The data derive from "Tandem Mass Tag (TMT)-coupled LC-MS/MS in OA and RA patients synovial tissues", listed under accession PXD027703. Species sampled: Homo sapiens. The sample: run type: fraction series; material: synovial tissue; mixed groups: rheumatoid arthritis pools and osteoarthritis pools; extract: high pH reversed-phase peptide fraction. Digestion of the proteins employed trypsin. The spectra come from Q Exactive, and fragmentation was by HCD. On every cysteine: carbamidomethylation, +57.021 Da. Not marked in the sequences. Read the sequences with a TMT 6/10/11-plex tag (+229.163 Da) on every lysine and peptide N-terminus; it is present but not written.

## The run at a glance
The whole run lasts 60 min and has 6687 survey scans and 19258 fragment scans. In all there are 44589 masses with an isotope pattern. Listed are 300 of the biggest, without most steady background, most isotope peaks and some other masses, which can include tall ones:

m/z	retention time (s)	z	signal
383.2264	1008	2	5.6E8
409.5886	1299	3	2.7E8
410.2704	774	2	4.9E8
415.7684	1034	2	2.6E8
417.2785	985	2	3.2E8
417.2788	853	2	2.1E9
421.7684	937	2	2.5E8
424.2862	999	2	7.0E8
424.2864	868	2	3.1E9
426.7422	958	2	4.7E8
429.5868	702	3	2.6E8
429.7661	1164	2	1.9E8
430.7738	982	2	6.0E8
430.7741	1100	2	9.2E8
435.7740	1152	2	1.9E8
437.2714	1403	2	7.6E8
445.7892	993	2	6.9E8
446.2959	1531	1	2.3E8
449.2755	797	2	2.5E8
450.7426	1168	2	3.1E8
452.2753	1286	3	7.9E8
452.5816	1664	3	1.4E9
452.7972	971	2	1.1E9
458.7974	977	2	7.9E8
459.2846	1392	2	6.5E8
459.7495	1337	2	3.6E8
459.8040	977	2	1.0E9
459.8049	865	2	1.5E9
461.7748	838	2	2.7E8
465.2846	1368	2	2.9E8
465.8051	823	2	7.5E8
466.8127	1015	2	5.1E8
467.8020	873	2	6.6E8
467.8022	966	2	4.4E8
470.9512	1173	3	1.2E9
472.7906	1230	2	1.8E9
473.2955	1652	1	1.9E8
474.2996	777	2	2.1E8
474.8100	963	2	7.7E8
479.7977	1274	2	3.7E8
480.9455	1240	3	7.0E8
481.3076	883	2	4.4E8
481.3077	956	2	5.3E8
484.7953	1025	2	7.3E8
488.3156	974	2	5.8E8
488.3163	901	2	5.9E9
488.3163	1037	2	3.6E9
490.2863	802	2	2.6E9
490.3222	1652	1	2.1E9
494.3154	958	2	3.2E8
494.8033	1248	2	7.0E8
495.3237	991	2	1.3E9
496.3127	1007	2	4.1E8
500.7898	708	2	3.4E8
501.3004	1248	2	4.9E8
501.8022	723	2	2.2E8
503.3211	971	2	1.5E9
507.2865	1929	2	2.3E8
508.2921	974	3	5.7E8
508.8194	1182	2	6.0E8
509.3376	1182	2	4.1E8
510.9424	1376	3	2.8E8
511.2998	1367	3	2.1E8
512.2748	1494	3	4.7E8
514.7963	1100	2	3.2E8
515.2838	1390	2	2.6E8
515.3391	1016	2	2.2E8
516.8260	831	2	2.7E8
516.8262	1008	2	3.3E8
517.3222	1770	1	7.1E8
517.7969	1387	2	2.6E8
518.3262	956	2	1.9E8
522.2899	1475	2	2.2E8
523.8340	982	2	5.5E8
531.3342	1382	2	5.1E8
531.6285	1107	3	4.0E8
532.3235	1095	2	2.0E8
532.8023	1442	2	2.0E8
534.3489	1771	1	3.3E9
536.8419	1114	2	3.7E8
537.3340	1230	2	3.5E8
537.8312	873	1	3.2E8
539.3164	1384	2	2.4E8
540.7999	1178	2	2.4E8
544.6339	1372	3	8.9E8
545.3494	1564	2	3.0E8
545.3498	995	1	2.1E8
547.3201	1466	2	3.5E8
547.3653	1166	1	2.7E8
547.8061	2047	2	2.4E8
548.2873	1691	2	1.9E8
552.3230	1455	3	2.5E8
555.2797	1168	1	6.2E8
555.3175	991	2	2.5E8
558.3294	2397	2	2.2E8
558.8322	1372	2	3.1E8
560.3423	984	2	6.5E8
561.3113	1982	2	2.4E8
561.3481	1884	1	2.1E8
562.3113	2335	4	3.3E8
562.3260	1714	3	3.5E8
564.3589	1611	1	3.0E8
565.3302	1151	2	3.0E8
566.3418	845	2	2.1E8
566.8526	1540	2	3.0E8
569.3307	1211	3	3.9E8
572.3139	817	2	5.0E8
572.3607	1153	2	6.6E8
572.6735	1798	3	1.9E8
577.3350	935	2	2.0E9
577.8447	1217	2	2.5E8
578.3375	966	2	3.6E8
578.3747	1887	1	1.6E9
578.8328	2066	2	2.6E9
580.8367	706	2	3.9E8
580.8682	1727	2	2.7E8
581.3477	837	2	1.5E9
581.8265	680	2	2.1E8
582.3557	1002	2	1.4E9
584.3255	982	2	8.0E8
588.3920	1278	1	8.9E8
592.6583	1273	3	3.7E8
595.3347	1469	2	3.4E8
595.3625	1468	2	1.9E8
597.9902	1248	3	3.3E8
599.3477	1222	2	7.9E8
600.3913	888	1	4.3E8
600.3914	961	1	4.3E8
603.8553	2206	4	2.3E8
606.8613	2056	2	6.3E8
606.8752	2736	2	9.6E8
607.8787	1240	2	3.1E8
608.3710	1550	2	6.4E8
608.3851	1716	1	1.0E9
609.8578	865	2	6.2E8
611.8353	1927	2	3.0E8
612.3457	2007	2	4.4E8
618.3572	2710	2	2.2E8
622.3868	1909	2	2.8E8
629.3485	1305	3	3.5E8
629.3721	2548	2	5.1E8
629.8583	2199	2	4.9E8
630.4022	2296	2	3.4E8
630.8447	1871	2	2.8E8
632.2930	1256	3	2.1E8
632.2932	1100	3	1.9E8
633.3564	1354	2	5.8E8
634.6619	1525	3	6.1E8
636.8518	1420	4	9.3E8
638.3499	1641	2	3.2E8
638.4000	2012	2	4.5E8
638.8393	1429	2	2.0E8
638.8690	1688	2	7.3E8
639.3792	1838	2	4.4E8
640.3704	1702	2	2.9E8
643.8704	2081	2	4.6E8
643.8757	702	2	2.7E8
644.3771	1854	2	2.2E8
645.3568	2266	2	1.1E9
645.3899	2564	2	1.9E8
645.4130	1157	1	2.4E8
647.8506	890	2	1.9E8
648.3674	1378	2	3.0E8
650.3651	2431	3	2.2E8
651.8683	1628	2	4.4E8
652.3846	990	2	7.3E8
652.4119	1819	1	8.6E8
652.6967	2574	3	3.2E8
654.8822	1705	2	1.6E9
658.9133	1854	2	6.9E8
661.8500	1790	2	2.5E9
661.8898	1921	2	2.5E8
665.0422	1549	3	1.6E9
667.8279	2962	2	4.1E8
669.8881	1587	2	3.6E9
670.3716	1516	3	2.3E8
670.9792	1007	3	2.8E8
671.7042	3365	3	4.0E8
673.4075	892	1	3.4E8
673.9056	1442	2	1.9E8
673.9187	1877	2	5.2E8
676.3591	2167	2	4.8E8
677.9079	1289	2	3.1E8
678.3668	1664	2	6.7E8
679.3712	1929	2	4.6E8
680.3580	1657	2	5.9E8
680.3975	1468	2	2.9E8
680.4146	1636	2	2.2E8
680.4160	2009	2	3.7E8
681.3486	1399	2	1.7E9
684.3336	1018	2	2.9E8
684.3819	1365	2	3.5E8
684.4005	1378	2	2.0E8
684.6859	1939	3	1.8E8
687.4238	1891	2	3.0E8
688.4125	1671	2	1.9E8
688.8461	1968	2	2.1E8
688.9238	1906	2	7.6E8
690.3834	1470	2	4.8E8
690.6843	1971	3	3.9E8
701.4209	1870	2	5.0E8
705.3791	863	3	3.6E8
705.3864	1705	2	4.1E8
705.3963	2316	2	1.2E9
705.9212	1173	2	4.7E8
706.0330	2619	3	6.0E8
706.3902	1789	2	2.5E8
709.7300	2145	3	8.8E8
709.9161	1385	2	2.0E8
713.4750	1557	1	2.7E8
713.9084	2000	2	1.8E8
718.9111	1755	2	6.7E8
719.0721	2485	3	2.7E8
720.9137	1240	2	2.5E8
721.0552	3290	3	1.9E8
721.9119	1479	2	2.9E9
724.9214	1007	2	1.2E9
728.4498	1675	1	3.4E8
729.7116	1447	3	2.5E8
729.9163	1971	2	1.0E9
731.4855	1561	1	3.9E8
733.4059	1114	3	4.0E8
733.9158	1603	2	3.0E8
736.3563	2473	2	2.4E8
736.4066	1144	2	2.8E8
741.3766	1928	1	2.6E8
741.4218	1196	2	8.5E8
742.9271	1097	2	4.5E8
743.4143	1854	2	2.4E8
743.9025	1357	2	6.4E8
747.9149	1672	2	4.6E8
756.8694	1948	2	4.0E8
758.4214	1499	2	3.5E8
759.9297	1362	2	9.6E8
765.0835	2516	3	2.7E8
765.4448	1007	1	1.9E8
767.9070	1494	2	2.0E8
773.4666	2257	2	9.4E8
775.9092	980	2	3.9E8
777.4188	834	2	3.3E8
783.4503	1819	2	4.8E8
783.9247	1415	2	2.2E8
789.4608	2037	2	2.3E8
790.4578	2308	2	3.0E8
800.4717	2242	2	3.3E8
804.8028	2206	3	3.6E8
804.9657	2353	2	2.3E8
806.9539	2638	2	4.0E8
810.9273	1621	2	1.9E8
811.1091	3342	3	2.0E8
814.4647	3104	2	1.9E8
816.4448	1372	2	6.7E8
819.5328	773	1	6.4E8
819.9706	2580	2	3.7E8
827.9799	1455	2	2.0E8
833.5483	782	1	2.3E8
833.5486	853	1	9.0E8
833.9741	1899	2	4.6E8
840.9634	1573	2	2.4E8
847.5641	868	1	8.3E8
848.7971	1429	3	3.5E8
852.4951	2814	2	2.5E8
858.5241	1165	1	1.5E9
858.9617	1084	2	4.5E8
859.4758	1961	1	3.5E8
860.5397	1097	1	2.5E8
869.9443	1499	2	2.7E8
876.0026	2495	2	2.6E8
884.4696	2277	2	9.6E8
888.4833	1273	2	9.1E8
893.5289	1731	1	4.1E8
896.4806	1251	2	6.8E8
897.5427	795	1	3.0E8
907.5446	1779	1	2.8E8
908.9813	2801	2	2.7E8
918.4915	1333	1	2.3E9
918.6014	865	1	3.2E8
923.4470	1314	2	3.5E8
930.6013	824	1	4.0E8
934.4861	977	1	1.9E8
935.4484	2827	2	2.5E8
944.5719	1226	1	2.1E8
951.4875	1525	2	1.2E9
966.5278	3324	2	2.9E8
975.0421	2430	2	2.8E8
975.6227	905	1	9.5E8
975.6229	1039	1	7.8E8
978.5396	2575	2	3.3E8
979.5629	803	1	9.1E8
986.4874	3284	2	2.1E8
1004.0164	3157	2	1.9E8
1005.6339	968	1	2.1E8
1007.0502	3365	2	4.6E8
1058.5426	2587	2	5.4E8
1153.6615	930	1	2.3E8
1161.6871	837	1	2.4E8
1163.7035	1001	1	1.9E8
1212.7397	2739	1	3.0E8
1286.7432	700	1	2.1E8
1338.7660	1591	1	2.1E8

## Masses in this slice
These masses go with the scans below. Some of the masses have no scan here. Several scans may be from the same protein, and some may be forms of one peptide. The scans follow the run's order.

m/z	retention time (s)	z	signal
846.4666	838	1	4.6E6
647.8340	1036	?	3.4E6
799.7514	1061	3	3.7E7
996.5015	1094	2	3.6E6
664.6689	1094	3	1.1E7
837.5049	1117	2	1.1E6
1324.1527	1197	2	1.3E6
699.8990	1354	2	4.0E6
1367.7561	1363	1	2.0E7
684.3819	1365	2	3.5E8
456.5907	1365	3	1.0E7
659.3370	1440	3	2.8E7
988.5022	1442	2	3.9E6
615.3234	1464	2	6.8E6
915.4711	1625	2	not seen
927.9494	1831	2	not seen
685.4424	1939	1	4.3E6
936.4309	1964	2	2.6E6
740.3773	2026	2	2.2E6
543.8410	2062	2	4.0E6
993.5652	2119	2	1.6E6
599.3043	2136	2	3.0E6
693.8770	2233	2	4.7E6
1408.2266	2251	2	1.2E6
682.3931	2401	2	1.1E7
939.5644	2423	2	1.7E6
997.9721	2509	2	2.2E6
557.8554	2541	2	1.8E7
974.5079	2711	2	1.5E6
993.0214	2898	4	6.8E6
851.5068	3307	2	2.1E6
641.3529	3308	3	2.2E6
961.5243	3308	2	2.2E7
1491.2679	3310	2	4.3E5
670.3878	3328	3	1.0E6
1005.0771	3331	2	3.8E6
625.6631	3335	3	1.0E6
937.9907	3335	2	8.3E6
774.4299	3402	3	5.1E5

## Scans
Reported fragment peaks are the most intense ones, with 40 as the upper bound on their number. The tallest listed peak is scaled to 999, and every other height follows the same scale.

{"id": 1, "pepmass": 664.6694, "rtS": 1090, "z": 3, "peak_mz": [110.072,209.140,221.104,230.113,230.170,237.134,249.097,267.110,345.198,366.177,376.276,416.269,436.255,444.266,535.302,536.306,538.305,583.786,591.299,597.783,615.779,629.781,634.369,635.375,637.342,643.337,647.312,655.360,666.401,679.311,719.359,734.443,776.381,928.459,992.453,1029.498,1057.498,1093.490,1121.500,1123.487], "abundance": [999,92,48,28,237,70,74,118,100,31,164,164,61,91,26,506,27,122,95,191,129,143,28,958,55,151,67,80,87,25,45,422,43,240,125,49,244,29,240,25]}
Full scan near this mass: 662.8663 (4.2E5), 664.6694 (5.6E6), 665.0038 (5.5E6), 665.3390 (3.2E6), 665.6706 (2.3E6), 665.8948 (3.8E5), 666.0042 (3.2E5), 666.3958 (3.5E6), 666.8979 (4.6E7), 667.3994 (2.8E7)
Peptide: DVM(+15.99)QGTDEHVVCK, probability 0.99
From: Immunoglobulin heavy constant mu (IGHM, P01871)
Annotation:
mz,ion
110.072,imm(H)
635.375,y3+
536.306,y2+
734.443,y4+
1057.498,b8-CH4SO+
1121.500,b8+
928.459,b7-CH4SO+
230.170,tag ion
416.269,a2+
376.276,y1+
643.337,precursor-CH4SO+++
629.781,b9++
992.453,b7+
267.110,int EH
345.198,b1+
591.299,b3+
209.140,int HV-CO
444.266,b2+
655.360,b4-CH4SO+
249.097,int EH-H2O
237.134,int HV
436.255,y5++
719.359,b4+
776.381,b5+
366.177,int EHV
679.311,b10++

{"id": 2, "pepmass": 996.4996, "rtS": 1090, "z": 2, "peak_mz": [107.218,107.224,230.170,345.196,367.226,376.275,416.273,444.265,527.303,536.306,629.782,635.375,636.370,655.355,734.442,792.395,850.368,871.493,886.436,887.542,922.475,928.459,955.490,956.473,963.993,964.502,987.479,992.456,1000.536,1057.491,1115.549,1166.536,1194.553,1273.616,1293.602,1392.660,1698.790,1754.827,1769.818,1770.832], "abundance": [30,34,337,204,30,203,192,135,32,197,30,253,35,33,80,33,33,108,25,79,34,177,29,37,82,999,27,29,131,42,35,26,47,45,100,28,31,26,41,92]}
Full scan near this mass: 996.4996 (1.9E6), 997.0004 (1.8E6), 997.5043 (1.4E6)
The same neutral mass as scan 1, at another charge and at about the same time. Shared peaks include that scan's b1+, b2+, b7+, b9++, y1+, y2+, y3+ and y4+.
Peptide: DVM(+15.99)QGTDEHVVCK, probability 0.99
From: Immunoglobulin heavy constant mu (IGHM, P01871)
Annotation:
mz,ion
964.502,precursor-CH4SO++
230.170,tag ion
635.375,y3+
345.196,b1+
376.275,y1+
536.306,y2+
416.273,a2+
928.459,b7-CH4SO+
444.265,b2+
1000.536,y6+
871.493,y5+
734.442,y4+
1194.553,b9-CH4SO+
527.303,b3-CH4SO+
629.782,b9++
992.456,b7+

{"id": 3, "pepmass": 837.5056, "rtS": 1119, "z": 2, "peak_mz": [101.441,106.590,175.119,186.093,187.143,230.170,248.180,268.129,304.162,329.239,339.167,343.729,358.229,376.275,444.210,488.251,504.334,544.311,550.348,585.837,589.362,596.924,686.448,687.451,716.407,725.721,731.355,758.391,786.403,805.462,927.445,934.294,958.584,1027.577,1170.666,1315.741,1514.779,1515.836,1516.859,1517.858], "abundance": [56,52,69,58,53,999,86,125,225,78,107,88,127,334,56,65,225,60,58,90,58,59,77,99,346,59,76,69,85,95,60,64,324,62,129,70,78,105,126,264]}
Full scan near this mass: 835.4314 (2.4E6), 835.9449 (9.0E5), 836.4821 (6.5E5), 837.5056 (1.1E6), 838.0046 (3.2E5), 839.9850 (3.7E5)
Peptide: EELKPDQK, probability 0.90
From: Signal recognition particle subunit SRP68 (SRP68, Q9UHB9)
Annotation:
mz,ion
230.170,tag ion
716.407,y4+
376.275,y1+
958.584,b4+
504.334,y2+
1170.666,b6+
585.837,b6++
488.251,b2+

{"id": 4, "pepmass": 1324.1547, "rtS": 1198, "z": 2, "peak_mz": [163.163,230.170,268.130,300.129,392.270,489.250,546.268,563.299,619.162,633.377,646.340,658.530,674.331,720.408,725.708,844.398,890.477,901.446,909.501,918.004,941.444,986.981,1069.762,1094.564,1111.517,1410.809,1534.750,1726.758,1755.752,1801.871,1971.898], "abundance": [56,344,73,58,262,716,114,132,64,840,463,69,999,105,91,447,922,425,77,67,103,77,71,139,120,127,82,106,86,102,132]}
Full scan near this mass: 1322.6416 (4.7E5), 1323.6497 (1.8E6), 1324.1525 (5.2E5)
Peptide: SGFEPPGDIEFEDYTQPMK isolated at M+2, probability 0.55 / other, probability 0.45
From: Formin-binding protein 1 (FNBP1, Q96RU3), if the peptide is right
Annotation:
mz,ion
901.446,b7+
230.170,tag ion
941.444,y14-NH3++
1801.871,y13+
1534.750,b12+

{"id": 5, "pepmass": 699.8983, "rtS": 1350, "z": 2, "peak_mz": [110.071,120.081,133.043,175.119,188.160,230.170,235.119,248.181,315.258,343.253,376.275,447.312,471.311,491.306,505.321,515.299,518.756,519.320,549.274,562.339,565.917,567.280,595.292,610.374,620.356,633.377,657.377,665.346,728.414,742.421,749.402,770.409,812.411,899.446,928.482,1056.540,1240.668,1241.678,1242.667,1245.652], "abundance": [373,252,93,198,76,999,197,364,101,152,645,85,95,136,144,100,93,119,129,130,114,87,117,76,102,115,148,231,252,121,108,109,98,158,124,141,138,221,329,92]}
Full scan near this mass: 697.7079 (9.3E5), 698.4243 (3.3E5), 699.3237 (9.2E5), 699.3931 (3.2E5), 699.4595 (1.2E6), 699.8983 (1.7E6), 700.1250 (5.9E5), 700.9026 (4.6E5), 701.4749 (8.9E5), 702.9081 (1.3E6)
Peptide: LQGEAPQSALR, probability 0.99
From: TRIO and F-actin-binding protein (TRIOBP, Q9H2D6)
Annotation:
mz,ion
230.170,tag ion
728.414,b5+
175.119,y1+
343.253,b1+
657.377,b4+
1056.540,y10+
928.482,y9+
742.421,y7+
315.258,a1+
471.311,b2+

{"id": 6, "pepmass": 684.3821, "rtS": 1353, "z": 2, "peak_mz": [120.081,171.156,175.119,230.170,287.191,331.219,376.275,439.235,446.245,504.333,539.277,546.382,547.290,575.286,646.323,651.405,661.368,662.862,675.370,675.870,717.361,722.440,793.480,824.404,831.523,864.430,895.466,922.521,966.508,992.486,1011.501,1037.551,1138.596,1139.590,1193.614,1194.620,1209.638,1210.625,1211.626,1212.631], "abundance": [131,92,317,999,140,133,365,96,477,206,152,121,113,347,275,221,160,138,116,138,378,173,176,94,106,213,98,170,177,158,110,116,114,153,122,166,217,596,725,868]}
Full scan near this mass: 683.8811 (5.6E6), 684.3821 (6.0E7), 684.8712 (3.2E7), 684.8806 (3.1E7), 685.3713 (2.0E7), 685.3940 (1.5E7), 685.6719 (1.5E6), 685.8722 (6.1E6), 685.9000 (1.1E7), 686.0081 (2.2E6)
Peptide: TDEAAFQK, probability 0.99
From: Protein S100-A4 (S100A4, P26447)
Annotation:
mz,ion
230.170,tag ion
446.245,b2+
717.361,b5+
376.275,y1+
575.286,b3+
646.323,b4+
651.405,y3+
864.430,b6+
504.333,y2+
793.480,y5+
722.440,y4+
922.521,y6+
992.486,b7+
675.870,precursor-NH3++
331.219,b1+
120.081,imm(F)
1037.551,y7+
675.370,precursor-H2O++
547.290,a3+

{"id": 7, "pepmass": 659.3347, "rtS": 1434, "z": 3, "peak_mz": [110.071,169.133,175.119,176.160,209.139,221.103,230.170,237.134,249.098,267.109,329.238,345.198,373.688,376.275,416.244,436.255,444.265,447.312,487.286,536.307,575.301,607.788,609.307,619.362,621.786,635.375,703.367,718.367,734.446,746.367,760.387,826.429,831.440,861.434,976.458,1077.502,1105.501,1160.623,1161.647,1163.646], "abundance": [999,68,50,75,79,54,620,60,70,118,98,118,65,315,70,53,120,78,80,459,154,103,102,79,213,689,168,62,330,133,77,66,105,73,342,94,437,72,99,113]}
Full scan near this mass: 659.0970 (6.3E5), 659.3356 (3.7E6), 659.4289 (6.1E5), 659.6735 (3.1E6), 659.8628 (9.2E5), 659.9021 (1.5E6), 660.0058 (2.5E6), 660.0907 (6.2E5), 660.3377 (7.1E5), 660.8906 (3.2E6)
Relative to scan 2, the neutral mass is about 16.00 Da lighter. Shared peaks include that scan's b1+, b2+, y1+, y2+, y3+ and y4+. Shifted by that mass, divided by the ion's charge: that scan's b7+ to 976.458, b9++ to 621.786.
Peptide: DVMQGTDEHVVCK, probability 0.99
From: Immunoglobulin heavy constant mu (IGHM, P01871)
Annotation:
mz,ion
110.071,imm(H)
635.375,y3+
230.170,tag ion
536.307,y2+
1105.501,b8+
976.458,b7+
734.446,y4+
376.275,y1+
621.786,b9++
703.367,b4+
575.301,b3+
444.265,b2+
345.198,b1+
267.109,int EH
1077.502,a8+
209.139,int HV-CO
760.387,b5+
861.434,b6+
249.098,int EH-H2O
237.134,int HV
436.255,y5++

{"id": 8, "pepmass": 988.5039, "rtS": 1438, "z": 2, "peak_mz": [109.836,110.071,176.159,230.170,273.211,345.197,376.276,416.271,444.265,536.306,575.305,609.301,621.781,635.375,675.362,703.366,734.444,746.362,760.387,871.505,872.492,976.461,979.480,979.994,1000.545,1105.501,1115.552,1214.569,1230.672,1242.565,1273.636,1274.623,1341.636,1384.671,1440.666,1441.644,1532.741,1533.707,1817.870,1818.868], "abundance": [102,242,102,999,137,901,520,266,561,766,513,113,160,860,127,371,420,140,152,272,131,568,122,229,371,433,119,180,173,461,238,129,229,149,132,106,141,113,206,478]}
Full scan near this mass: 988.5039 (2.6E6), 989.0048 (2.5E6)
Same neutral mass as scan 7, at another charge and at about the same time. Recurring here: scan 7's b5+, b7+, b8+, b9++, y1+, y2+, y3+ and y4+.
Peptide: DVMQGTDEHVVCK, probability 0.99
From: Immunoglobulin heavy constant mu (IGHM, P01871)
Annotation:
mz,ion
230.170,tag ion
345.197,b1+
635.375,y3+
536.306,y2+
976.461,b7+
444.265,b2+
376.276,y1+
575.305,b3+
1242.565,b9+
1105.501,b8+
734.444,y4+
703.366,b4+
1000.545,y6+
871.505,y5+
416.271,a2+
110.071,imm(H)
1273.636,y9+
979.994,precursor-NH3++
1341.636,b10+
1214.569,a9+
621.781,b9++
760.387,b5+
1384.671,y10-NH3+
1532.741,y11+

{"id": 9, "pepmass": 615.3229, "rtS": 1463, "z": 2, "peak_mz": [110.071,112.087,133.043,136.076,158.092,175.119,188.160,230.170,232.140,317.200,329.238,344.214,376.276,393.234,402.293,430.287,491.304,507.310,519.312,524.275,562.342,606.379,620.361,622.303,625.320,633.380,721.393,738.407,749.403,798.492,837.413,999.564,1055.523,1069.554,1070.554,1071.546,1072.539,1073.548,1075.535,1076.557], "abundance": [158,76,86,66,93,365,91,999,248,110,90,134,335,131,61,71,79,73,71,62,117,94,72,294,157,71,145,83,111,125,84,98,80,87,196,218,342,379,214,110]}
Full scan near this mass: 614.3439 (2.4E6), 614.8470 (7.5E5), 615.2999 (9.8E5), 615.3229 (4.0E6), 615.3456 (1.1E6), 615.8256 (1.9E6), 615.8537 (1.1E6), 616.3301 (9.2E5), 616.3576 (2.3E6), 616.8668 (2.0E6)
Peptide: YMTITSER, probability 0.99
From: EGF-containing fibulin-like extracellular matrix protein 2 (EFEMP2, O95967)
Annotation:
mz,ion
230.170,tag ion
175.119,y1+
625.320,b3+
393.234,b1+
158.092,y1-NH3+
837.413,y7+
738.407,b4+
1055.523,b7+
112.087,imm(R-NH3)
136.076,imm(Y)
524.275,b2+

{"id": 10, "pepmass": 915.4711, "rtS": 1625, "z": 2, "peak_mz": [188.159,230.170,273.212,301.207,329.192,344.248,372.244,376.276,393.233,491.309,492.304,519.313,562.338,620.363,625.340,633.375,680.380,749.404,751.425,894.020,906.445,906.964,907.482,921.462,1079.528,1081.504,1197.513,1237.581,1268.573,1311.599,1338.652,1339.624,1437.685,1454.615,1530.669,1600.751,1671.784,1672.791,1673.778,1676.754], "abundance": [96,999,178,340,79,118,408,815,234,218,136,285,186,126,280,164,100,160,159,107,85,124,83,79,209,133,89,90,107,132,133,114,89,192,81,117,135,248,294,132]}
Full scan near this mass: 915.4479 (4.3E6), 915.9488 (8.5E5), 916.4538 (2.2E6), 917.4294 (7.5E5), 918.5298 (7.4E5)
Peptide: YVTSAPMPEPQAPGR, probability 0.99
From: Immunoglobulin heavy constant mu (IGHM, P01871) (or a close relative)
Annotation:
mz,ion
230.170,tag ion
625.340,y6+
393.233,b1+
1079.528,y10+
751.425,b5+
492.304,b2+
1338.652,y13+
906.964,precursor-NH3++
680.380,b4+
329.192,y3+

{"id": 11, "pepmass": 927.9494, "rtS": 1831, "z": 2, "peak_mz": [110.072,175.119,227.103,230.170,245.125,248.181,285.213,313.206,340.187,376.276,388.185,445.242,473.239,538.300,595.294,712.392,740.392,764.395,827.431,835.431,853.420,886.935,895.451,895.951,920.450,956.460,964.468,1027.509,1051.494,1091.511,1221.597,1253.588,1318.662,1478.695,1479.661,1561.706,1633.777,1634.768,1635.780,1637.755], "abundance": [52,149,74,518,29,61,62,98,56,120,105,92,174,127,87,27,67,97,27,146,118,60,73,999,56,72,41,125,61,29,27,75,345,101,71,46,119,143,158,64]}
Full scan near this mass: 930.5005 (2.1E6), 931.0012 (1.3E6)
Peptide: M(+15.99)CPGLSEAPELYSR, probability 0.99
From: Mas-related G-protein coupled receptor member F (MRGPRF, Q96AM1)
Annotation:
mz,ion
895.951,precursor-CH4SO++
230.170,tag ion
1318.662,y12+
473.239,b2-CH4SO+
175.119,y1+
835.431,y7+
538.300,y4+
1027.509,b8-CH4SO+
1478.695,y13+
764.395,y6+
740.392,b5-CH4SO+
1051.494,y9+
340.187,int PEL
964.468,y8+
245.125,y2-NH3+
1091.511,b8+
1221.597,y11+
827.431,b6-CH4SO+

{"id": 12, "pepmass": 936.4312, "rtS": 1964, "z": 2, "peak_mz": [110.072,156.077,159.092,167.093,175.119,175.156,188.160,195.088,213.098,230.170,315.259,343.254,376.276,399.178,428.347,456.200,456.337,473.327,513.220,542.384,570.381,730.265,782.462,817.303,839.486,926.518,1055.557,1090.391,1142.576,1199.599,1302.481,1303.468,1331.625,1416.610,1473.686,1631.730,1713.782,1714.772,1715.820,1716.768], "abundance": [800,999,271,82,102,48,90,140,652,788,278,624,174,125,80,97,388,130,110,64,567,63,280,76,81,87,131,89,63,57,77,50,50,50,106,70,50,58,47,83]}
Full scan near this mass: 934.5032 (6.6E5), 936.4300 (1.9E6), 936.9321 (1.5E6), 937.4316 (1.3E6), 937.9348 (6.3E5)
Peptide: LINPDGSESGCGGWGH, probability 0.99
From: N-acetyl-D-glucosamine kinase (NAGK, Q9UJ70)
Annotation:
mz,ion
156.077,y1+
110.072,imm(H)
230.170,tag ion
213.098,y2+
343.254,b1+
570.381,b3+
456.337,b2+
782.462,b5+
315.259,a1+
159.092,imm(W)
195.088,y2-H2O+
1055.557,b8+
399.178,y3+
513.220,y5+
1473.686,b13+
456.200,y4+
1090.391,y11+
926.518,b7+
1716.768,b15+
839.486,b6+
428.347,a2+
1302.481,y13+
817.303,y8+
542.384,a3+
730.265,y7+
1199.599,b10+

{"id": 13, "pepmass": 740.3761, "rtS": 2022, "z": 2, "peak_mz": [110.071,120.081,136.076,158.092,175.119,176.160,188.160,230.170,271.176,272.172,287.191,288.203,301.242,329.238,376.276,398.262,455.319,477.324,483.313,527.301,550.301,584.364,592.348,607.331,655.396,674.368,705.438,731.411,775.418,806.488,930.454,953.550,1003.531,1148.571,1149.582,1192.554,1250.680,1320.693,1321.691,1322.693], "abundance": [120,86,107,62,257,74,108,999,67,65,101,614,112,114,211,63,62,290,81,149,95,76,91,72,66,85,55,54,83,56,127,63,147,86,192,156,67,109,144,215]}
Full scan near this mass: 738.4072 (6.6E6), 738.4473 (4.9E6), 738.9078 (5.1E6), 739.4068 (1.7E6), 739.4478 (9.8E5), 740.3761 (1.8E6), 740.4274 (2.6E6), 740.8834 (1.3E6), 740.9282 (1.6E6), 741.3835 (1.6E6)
Peptide: GPVTACDFDLR, probability 0.99
From: Dedicator of cytokinesis protein 8 (DOCK8, Q8NF50)
Annotation:
mz,ion
230.170,tag ion
288.203,y2+
175.119,y1+
1192.554,b9+
930.454,b7+
287.191,b1+
550.301,y4+
120.081,imm(F)
483.313,b3+
584.364,b4+
271.176,y2-NH3+
655.396,b5+
455.319,a3+
158.092,y1-NH3+

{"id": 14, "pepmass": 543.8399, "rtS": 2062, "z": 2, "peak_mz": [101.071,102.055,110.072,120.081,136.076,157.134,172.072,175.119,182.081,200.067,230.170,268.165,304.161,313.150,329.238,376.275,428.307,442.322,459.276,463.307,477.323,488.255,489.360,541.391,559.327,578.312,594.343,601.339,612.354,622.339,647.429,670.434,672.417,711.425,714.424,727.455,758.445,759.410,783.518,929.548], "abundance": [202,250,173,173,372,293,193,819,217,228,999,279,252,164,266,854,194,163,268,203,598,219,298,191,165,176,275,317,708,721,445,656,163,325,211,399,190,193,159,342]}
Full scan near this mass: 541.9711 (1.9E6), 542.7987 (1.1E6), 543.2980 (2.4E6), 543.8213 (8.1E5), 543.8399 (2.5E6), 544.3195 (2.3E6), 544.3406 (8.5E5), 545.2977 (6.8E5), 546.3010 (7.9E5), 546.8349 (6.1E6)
Peptide: VVLELER, probability 0.99
From: N-acylethanolamine-hydrolyzing acid amidase (NAAA, Q02083)
Annotation:
mz,ion
230.170,tag ion
175.119,y1+
670.434,b4+
329.238,b1+
304.161,y2+
102.055,imm(E)
428.307,b2+
541.391,b3+
758.445,y6+
783.518,b5+

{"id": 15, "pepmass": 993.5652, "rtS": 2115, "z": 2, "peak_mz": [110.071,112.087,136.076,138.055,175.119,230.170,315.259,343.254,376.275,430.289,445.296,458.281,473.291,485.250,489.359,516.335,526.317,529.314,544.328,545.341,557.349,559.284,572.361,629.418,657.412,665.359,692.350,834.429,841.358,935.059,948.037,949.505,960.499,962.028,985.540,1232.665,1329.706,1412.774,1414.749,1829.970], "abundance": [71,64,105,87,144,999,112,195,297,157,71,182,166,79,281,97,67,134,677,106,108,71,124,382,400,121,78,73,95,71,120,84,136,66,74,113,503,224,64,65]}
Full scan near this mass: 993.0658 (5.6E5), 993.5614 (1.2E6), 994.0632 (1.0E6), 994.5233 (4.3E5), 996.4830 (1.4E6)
Peptide: LSNIPPSVSEEDLK, probability 0.99
From: Polypyrimidine tract-binding protein 1 (PTBP1, P26599)
Annotation:
mz,ion
230.170,tag ion
544.328,b3+
1329.706,y10+
657.412,b4+
629.418,a4+
376.275,y1+
489.359,y2+
343.254,b1+
430.289,b2+
665.359,y10++
1232.665,y9+
315.259,a1+
516.335,a3+
949.505,y6+
526.317,b3-H2O+

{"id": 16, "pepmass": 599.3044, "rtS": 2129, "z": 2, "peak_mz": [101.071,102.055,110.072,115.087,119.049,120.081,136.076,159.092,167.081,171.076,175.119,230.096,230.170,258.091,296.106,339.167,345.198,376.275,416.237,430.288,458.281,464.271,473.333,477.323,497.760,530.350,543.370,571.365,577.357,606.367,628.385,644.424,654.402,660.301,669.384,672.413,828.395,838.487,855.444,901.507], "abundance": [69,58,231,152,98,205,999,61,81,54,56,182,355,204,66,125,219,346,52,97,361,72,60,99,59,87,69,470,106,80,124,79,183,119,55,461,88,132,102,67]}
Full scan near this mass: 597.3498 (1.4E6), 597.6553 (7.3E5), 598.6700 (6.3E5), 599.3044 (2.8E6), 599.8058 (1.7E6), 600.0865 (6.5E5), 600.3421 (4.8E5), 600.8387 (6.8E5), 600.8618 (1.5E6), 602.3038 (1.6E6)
Peptide: DLLTPCYS, probability 0.85 / other, probability 0.15
From: Beta-hexosaminidase subunit beta (HEXB, P07686)
Annotation:
mz,ion
136.076,imm(Y)
571.365,b3+
672.413,b4+
458.281,b2+
230.170,tag ion
345.198,b1+
258.091,int PC
654.402,b4-H2O+
230.096,int PC-CO
430.288,a2+
543.370,a3+

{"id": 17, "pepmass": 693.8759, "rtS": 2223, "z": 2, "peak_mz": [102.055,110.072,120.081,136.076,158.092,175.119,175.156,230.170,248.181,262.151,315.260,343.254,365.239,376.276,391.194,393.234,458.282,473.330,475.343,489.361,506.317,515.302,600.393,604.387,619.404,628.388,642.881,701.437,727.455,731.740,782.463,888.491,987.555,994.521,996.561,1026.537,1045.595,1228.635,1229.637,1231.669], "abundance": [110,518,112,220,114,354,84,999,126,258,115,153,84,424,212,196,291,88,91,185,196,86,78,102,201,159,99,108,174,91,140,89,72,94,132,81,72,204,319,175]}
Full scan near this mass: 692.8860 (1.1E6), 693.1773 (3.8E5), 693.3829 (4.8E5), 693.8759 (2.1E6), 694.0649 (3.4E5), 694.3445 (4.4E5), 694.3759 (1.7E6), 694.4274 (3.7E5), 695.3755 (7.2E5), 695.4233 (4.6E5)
Peptide: YLIYVDESR, probability 0.99
From: Integrin beta-2 (ITGB2, P05107)
Annotation:
mz,ion
230.170,tag ion
175.119,y1+
262.151,y2+
136.076,imm(Y)
391.194,y3+
619.404,b3+
393.234,b1+
506.317,b2+
782.463,b4+
996.561,b6+
158.092,y1-NH3+
102.055,imm(E)
994.521,y8+
365.239,a1+

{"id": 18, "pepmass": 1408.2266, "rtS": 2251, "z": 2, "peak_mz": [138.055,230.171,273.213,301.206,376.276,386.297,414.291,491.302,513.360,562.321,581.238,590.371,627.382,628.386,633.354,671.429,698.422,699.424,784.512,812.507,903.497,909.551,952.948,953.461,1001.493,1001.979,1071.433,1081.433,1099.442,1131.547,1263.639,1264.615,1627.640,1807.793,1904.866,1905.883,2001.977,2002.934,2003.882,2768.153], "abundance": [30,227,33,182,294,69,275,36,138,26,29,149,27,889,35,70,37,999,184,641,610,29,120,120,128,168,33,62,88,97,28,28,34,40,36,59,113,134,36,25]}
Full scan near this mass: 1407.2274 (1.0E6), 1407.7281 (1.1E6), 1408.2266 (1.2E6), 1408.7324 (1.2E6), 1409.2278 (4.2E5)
Peptide: AIVDALPPPCESACTVPTDVDK isolated at M+2, probability 0.99
From: Inorganic pyrophosphatase (PPA1, Q15181)
Annotation:
mz,ion
699.424,b5+
628.386,b4+
812.507,b6+
903.497,y6+
376.276,y1+
414.291,b2+
230.171,tag ion
784.512,a6+
301.206,b1+
590.371,y3+
513.360,b3+
952.948,y15++
671.429,a5+
386.297,a2+
491.302,y2+
273.213,a1+
909.551,b7+
581.238,int PPPCE
1263.639,y9+

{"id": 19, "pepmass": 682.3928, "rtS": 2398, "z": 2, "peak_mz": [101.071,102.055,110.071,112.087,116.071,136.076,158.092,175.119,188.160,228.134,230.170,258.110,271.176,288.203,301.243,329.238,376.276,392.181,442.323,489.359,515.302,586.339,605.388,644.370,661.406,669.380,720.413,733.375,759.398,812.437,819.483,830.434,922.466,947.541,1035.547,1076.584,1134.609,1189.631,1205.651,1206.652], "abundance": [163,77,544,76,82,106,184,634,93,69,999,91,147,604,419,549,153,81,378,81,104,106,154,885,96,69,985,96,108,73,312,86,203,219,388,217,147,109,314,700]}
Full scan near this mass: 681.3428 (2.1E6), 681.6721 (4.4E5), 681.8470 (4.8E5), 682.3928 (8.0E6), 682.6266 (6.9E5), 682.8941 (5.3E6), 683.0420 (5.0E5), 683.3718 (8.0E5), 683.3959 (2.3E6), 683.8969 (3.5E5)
Peptide: VLYDVQELR, probability 0.99
From: Annexin A4 (ANXA4, P09525)
Annotation:
mz,ion
230.170,tag ion
720.413,b4+
644.370,y5+
175.119,y1+
288.203,y2+
329.238,b1+
301.243,a1+
1035.547,y8+
442.323,b2+
819.483,b5+
947.541,b6+
1076.584,b7+
922.466,y7+
158.092,y1-NH3+
101.071,imm(Q)
605.388,b3+
271.176,y2-NH3+
759.398,y6+
136.076,imm(Y)
258.110,int QE
392.181,int LYD
102.055,imm(E)
112.087,imm(R-NH3)
228.134,int VQ

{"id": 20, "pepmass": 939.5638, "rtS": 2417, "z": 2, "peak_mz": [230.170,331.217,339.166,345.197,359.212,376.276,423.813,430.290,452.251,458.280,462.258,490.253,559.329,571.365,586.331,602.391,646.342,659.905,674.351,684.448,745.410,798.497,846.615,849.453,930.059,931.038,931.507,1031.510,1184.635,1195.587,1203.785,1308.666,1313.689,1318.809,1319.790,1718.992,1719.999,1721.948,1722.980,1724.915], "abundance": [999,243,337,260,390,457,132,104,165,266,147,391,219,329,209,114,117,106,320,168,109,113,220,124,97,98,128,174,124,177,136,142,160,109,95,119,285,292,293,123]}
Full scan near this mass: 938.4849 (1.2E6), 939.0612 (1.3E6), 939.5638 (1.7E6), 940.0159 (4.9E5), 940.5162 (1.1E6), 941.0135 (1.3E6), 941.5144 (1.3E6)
Peptide: unassigned

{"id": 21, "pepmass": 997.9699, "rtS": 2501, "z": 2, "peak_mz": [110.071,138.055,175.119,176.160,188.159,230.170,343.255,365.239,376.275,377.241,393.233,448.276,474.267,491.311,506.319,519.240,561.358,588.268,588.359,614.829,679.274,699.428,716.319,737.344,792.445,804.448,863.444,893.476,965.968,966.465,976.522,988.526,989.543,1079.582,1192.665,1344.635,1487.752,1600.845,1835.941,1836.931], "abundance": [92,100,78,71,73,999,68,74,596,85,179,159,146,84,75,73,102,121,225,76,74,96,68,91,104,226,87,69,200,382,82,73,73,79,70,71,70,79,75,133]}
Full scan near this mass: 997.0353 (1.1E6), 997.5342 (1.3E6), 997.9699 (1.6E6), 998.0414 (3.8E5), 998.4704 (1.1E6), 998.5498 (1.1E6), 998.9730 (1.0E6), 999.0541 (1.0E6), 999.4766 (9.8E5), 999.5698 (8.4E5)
Peptide: M(+15.99)CNEFFEGFPDK, probability 0.65 / other, probability 0.35
From: Protein S100-A4 (S100A4, P26447), if the peptide is right
Annotation:
mz,ion
230.170,tag ion
376.275,y1+
966.465,precursor-CH4SO++ M+1
588.359,y3+
965.968,precursor-CH4SO++
474.267,y2-NH3+
792.445,y5+
491.311,y2+
716.319,b4-CH4SO+

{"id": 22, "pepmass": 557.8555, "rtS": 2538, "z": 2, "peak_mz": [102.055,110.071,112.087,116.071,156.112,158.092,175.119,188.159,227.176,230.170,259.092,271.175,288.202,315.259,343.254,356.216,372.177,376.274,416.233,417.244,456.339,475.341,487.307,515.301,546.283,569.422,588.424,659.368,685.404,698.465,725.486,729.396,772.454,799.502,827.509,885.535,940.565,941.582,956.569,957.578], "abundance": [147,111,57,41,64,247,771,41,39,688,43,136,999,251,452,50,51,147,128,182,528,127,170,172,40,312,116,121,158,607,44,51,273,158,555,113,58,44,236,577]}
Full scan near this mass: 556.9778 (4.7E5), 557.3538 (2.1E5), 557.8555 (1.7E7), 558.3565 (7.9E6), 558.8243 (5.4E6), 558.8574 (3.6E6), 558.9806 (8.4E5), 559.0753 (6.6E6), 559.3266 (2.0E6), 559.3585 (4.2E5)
Peptide: ILIEELR, probability 0.30 / LILEELR, probability 0.30 / LLLEELR, probability 0.30
From: N-acetyl-D-glucosamine kinase (NAGK, Q9UJ70) (or a close relative)
Annotation (first sequence):
mz,ion
288.202,y2+
175.119,y1+
230.170,tag ion
698.465,b4+
827.509,b5+
456.339,b2+
343.254,b1+
569.422,b3+
772.454,y6+
315.259,a1+
158.092,y1-NH3+
417.244,y3+
102.055,imm(E)
271.175,y2-NH3+
659.368,y5+
112.087,imm(R-NH3)
372.177,int IEE
356.216,int LIE
259.092,int EE
546.283,y4+
227.176,int LI

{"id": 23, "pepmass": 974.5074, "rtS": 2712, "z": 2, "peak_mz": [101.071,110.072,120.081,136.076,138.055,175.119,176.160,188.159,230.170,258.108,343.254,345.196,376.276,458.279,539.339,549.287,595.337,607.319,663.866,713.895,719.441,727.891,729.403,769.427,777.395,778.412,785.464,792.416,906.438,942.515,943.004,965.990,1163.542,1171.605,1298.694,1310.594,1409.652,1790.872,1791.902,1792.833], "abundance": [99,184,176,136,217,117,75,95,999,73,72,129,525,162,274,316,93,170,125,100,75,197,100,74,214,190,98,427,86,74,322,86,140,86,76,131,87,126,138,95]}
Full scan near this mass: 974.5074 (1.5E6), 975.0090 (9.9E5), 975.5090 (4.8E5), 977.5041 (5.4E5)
Peptide: FGDLDEQEFVYK, probability 0.99
From: Dedicator of cytokinesis protein 8 (DOCK8, Q8NF50) (or a close relative)
Annotation:
mz,ion
230.170,tag ion
376.276,y1+
549.287,b3+
539.339,y2+
777.395,b5+
120.081,imm(F)
1163.542,b8+
136.076,imm(Y)
1310.594,b9+
101.071,imm(Q)
785.464,y4+
1409.652,b10+
906.438,b6+
965.990,precursor-NH3++
1171.605,y7+

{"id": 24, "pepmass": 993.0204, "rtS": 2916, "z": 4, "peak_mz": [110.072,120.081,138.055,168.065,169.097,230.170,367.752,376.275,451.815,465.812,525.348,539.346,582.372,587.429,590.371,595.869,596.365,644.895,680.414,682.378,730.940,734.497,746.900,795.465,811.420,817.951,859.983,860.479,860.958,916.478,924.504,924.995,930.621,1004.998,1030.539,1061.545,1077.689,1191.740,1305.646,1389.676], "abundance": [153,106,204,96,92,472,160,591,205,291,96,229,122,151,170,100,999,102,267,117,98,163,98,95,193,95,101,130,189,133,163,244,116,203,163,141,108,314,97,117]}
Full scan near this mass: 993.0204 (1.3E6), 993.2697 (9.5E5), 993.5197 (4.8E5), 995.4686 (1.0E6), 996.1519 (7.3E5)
Peptide: KFPVFNPATEEELCQVEEGDKEDVDK, probability 0.99
From: Aldehyde dehydrogenase 1A1 (ALDH1A1, P00352)
Annotation:
mz,ion
596.365,b6++
376.275,y1+
230.170,tag ion
1191.740,b6+
465.812,b4++
680.414,b8++
924.995,y12++
539.346,b5++
1004.998,y13++
811.420,y10++
860.958,y11++
590.371,y3+
734.497,b2+
924.504,b12++
367.752,b2++
587.429,b1+
1061.545,y14++
916.478,y12-NH3++
860.479,b11++ M+1
682.378,y8++
1389.676,b20++
930.621,b4+
1077.689,b5+
120.081,imm(F)
644.895,b7++
859.983,b11++
730.940,b9++
746.900,y9++
1305.646,y18++
795.465,b10++
169.097,int PA

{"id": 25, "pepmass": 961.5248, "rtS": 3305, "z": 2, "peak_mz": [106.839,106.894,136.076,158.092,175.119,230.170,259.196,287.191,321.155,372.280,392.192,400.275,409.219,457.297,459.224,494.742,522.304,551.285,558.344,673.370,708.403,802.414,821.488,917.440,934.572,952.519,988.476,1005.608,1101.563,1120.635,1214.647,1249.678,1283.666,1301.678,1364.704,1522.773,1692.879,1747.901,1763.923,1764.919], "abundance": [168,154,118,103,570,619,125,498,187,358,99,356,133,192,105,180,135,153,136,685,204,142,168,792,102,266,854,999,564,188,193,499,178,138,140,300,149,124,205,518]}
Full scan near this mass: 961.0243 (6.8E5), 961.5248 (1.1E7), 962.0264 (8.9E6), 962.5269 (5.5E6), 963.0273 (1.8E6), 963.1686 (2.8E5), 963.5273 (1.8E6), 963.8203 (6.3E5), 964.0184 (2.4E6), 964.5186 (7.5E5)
Peptide: GLGTDEDAIISVLAYR, probability 0.99
From: Annexin A4 (ANXA4, P09525)
Annotation:
mz,ion
1005.608,y9+
988.476,b8+
917.440,b7+
673.370,b5+
230.170,tag ion
175.119,y1+
1101.563,b9+
1249.678,y11+
287.191,b1+
372.280,a2+
400.275,b2+
1522.773,y14+
952.519,precursor-H2O++
708.403,y6+
1214.647,b10+
457.297,b3+
1120.635,y10+
321.155,y2-NH3+
1283.666,b11-H2O+
821.488,y7+
802.414,b6+
1364.704,y12+
1301.678,b11+
558.344,b4+
522.304,y4+
409.219,y3+
259.196,a1+
136.076,imm(Y)
158.092,y1-NH3+
934.572,y8+
392.192,y3-NH3+

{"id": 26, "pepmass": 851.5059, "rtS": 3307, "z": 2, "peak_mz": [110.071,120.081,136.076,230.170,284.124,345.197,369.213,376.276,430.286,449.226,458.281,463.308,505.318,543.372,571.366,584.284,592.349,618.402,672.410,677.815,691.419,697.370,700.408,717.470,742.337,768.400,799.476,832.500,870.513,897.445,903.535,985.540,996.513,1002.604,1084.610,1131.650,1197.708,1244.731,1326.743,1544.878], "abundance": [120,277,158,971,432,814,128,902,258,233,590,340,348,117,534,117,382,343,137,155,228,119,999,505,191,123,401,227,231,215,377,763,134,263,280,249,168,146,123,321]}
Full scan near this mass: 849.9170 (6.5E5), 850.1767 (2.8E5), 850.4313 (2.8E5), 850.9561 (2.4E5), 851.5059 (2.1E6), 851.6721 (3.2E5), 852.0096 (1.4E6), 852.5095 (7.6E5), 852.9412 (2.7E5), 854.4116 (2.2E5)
Peptide: DLLEVADVLEK, probability 0.99
From: GrpE protein homolog 1, mitochondrial (GRPEL1, Q9HAV7)
Annotation:
mz,ion
700.408,b4+
230.170,tag ion
376.276,y1+
345.197,b1+
985.540,b7+
458.281,b2+
571.366,b3+
717.470,y4+
799.476,b5+
903.535,y6+
505.318,y2+
618.402,y3+
1084.610,b8+
1002.604,y7+
430.286,a2+
1131.650,y8+
870.513,b6+
832.500,y5+
1244.731,y9+
672.410,a4+
1326.743,b10+
543.372,a3+

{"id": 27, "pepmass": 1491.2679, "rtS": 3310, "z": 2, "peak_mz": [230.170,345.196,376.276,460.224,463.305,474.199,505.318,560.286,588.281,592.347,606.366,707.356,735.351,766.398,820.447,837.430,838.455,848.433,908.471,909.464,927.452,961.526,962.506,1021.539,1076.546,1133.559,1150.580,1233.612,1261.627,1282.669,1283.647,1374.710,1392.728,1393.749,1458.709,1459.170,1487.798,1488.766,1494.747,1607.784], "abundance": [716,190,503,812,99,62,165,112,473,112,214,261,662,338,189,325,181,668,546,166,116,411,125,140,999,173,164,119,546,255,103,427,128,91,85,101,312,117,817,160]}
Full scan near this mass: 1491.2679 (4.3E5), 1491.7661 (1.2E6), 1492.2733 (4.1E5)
Peptide: DDQFLLDGQLLPDNFIAACTEK, probability 0.99
From: S-formylglutathione hydrolase (ESD, P10768)
Annotation:
mz,ion
1076.546,b7+
1494.747,y11+
460.224,b2+
230.170,tag ion
848.433,b5+
735.351,b4+
908.471,y6+
1261.627,b9+
376.276,y1+
588.281,b3+
1374.710,b10+
961.526,b6+
766.398,y4+
837.430,y5+
1487.798,b11+
707.356,a4+
1282.669,y9+
606.366,y3+
345.196,b1+
1133.559,b8+
505.318,y2+
560.286,a3+
474.199,int PDNF

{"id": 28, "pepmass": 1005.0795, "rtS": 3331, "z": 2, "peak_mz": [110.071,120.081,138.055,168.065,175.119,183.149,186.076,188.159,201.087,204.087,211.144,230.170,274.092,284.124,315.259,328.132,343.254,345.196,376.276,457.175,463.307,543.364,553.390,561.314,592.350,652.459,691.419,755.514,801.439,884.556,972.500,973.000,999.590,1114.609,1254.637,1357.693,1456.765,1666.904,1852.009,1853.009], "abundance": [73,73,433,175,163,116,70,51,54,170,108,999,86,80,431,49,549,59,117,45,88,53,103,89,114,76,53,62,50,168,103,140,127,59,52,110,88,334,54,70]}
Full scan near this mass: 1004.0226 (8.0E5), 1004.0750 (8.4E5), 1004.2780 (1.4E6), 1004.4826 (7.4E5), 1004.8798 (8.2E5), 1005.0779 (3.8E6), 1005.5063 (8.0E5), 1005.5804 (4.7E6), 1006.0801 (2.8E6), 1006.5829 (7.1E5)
Peptide: LPIVNEDDELVAIIAR, probability 0.99
From: Inosine-5'-monophosphate dehydrogenase 2 (IMPDH2, P12268)
Annotation:
mz,ion
230.170,tag ion
343.254,b1+
315.259,a1+
1666.904,y15+
884.556,y8+
175.119,y1+
999.590,y9+
183.149,int PI-CO
1357.693,y12+
211.144,int PI
553.390,b3+
1456.765,y13+
652.459,b4+
755.514,y7+
1114.609,y10+
543.364,y5+
1254.637,b9+

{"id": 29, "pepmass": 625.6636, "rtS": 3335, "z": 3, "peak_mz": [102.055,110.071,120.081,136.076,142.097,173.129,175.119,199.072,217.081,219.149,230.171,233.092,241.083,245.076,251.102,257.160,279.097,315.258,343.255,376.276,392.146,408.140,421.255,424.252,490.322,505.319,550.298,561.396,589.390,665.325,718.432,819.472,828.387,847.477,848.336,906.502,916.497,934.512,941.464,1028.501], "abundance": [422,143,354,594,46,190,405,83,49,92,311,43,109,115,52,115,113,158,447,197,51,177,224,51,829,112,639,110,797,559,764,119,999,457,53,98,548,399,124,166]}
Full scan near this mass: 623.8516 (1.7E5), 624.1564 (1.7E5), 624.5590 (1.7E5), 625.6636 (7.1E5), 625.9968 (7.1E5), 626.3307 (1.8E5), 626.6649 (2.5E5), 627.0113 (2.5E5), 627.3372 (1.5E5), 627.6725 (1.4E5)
Peptide: IFVEESIYDEFVR, probability 0.99
From: Aldehyde dehydrogenase 1A1 (ALDH1A1, P00352)
Annotation:
mz,ion
828.387,y6+
490.322,b2+
589.390,b3+
718.432,b4+
550.298,y4+
136.076,imm(Y)
665.325,y5+
916.497,b6-H2O+
847.477,b5+
343.255,b1+
102.055,imm(E)
175.119,y1+
934.512,b6+
120.081,imm(F)
230.171,tag ion
421.255,y3+
408.140,int YDE
1028.501,y8+
315.258,a1+
941.464,y7+
257.160,y2-NH3+
245.076,int DE
279.097,int YD
561.396,a3+
199.072,int ES-H2O
251.102,int YD-CO
392.146,int DEF
217.081,int ES

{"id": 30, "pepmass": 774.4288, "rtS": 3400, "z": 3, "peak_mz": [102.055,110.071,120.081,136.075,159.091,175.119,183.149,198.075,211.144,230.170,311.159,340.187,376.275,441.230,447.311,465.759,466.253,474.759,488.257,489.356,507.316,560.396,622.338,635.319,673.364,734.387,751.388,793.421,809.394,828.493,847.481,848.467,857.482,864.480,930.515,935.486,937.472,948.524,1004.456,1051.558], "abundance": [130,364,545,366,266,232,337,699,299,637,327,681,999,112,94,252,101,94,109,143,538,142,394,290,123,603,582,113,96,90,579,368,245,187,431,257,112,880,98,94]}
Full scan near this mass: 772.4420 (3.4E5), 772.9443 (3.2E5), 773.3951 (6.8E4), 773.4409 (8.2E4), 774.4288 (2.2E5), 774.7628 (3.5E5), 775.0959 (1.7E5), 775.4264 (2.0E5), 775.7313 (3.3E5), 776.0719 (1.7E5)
Peptide: EEFVLTPIEVAIEDMK, probability 0.99
From: Dedicator of cytokinesis protein 8 (DOCK8, Q8NF50)
Annotation:
mz,ion
376.275,y1+
948.524,b6+
340.187,int PIE
230.170,tag ion
734.387,b4+
751.388,y4+
847.481,b5+
120.081,imm(F)
507.316,y2+
930.515,b6-H2O+
622.338,y3+
183.149,int PI-CO
211.144,int PI
635.319,b3+
864.480,y5+
102.055,imm(E)
488.257,b2+

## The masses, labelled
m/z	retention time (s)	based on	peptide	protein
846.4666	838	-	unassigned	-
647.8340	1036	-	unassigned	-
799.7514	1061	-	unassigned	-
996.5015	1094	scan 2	DVM(+15.99)QGTDEHVVCK	IGHM
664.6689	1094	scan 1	DVM(+15.99)QGTDEHVVCK	IGHM
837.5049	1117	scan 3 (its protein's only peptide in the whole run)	EELKPDQK	SRP68 (rests on one peptide)
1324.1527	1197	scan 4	SGFEPPGDIEFEDYTQPMK isolated at M+2 (uncertain)	FNBP1, if the peptide is right
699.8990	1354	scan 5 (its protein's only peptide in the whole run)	LQGEAPQSALR	TRIOBP (rests on one peptide)
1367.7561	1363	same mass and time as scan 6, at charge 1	TDEAAFQK	S100A4
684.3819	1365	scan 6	TDEAAFQK	S100A4
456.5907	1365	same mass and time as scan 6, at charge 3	TDEAAFQK	S100A4
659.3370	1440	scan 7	DVMQGTDEHVVCK	IGHM
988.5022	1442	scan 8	DVMQGTDEHVVCK	IGHM
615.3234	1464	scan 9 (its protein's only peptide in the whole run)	YMTITSER	EFEMP2 (rests on one peptide)
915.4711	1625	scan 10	YVTSAPMPEPQAPGR	IGHM (or a close relative)
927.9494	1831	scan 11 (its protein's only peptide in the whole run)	M(+15.99)CPGLSEAPELYSR	MRGPRF (rests on one peptide)
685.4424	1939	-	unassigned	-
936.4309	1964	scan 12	LINPDGSESGCGGWGH	NAGK
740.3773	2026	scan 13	GPVTACDFDLR	DOCK8
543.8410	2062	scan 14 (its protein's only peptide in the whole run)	VVLELER	NAAA (rests on one peptide)
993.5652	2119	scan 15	LSNIPPSVSEEDLK	PTBP1
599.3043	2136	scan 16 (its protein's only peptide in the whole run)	DLLTPCYS	HEXB (rests on one peptide)
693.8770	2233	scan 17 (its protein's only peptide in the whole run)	YLIYVDESR	ITGB2 (rests on one peptide)
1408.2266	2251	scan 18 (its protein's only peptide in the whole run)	AIVDALPPPCESACTVPTDVDK isolated at M+2	PPA1 (rests on one peptide)
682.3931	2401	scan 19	VLYDVQELR	ANXA4
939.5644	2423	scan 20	unassigned	-
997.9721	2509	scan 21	M(+15.99)CNEFFEGFPDK (uncertain)	S100A4, if the peptide is right
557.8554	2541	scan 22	ILIEELR (I or L uncertain)	NAGK (or a close relative)
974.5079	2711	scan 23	FGDLDEQEFVYK	DOCK8 (or a close relative)
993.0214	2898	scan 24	KFPVFNPATEEELCQVEEGDKEDVDK	ALDH1A1
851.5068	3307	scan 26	DLLEVADVLEK	GRPEL1
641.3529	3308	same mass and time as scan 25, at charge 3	GLGTDEDAIISVLAYR	ANXA4
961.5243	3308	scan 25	GLGTDEDAIISVLAYR	ANXA4
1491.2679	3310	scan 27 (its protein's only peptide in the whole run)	DDQFLLDGQLLPDNFIAACTEK	ESD (rests on one peptide)
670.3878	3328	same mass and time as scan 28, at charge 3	LPIVNEDDELVAIIAR	IMPDH2
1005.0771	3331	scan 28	LPIVNEDDELVAIIAR	IMPDH2
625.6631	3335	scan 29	IFVEESIYDEFVR	ALDH1A1
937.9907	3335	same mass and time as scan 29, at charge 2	IFVEESIYDEFVR	ALDH1A1
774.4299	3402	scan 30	EEFVLTPIEVAIEDMK	DOCK8

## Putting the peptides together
- Scans 1, 2, 7, 8 and 10: 2 peptides of Immunoglobulin heavy constant mu (IGHM, P01871). These scans cover residues 77-89 and 377-391 of its 474 residues. 1 of the peptides could also come from a close relative.
- Scans 12 and 22: 2 peptides of N-acetyl-D-glucosamine kinase (NAGK, Q9UJ70). These scans cover residues 86-92 and 133-148 of its 344 residues. 1 of the peptides could also come from a close relative.
- Scans 13, 23 and 30: 3 peptides of Dedicator of cytokinesis protein 8 (DOCK8, Q8NF50). These scans cover residues 192-202, 1804-1815 and 1938-1953 of its 2099 residues. 1 of the peptides could also come from a close relative.
- Scans 19 and 25: 2 peptides of Annexin A4 (ANXA4, P09525). These scans cover residues 29-44 and 88-96 of its 319 residues.
- Scans 24 and 29: 2 peptides of Aldehyde dehydrogenase 1A1 (ALDH1A1, P00352). These scans cover residues 37-62 and 309-321 of its 501 residues.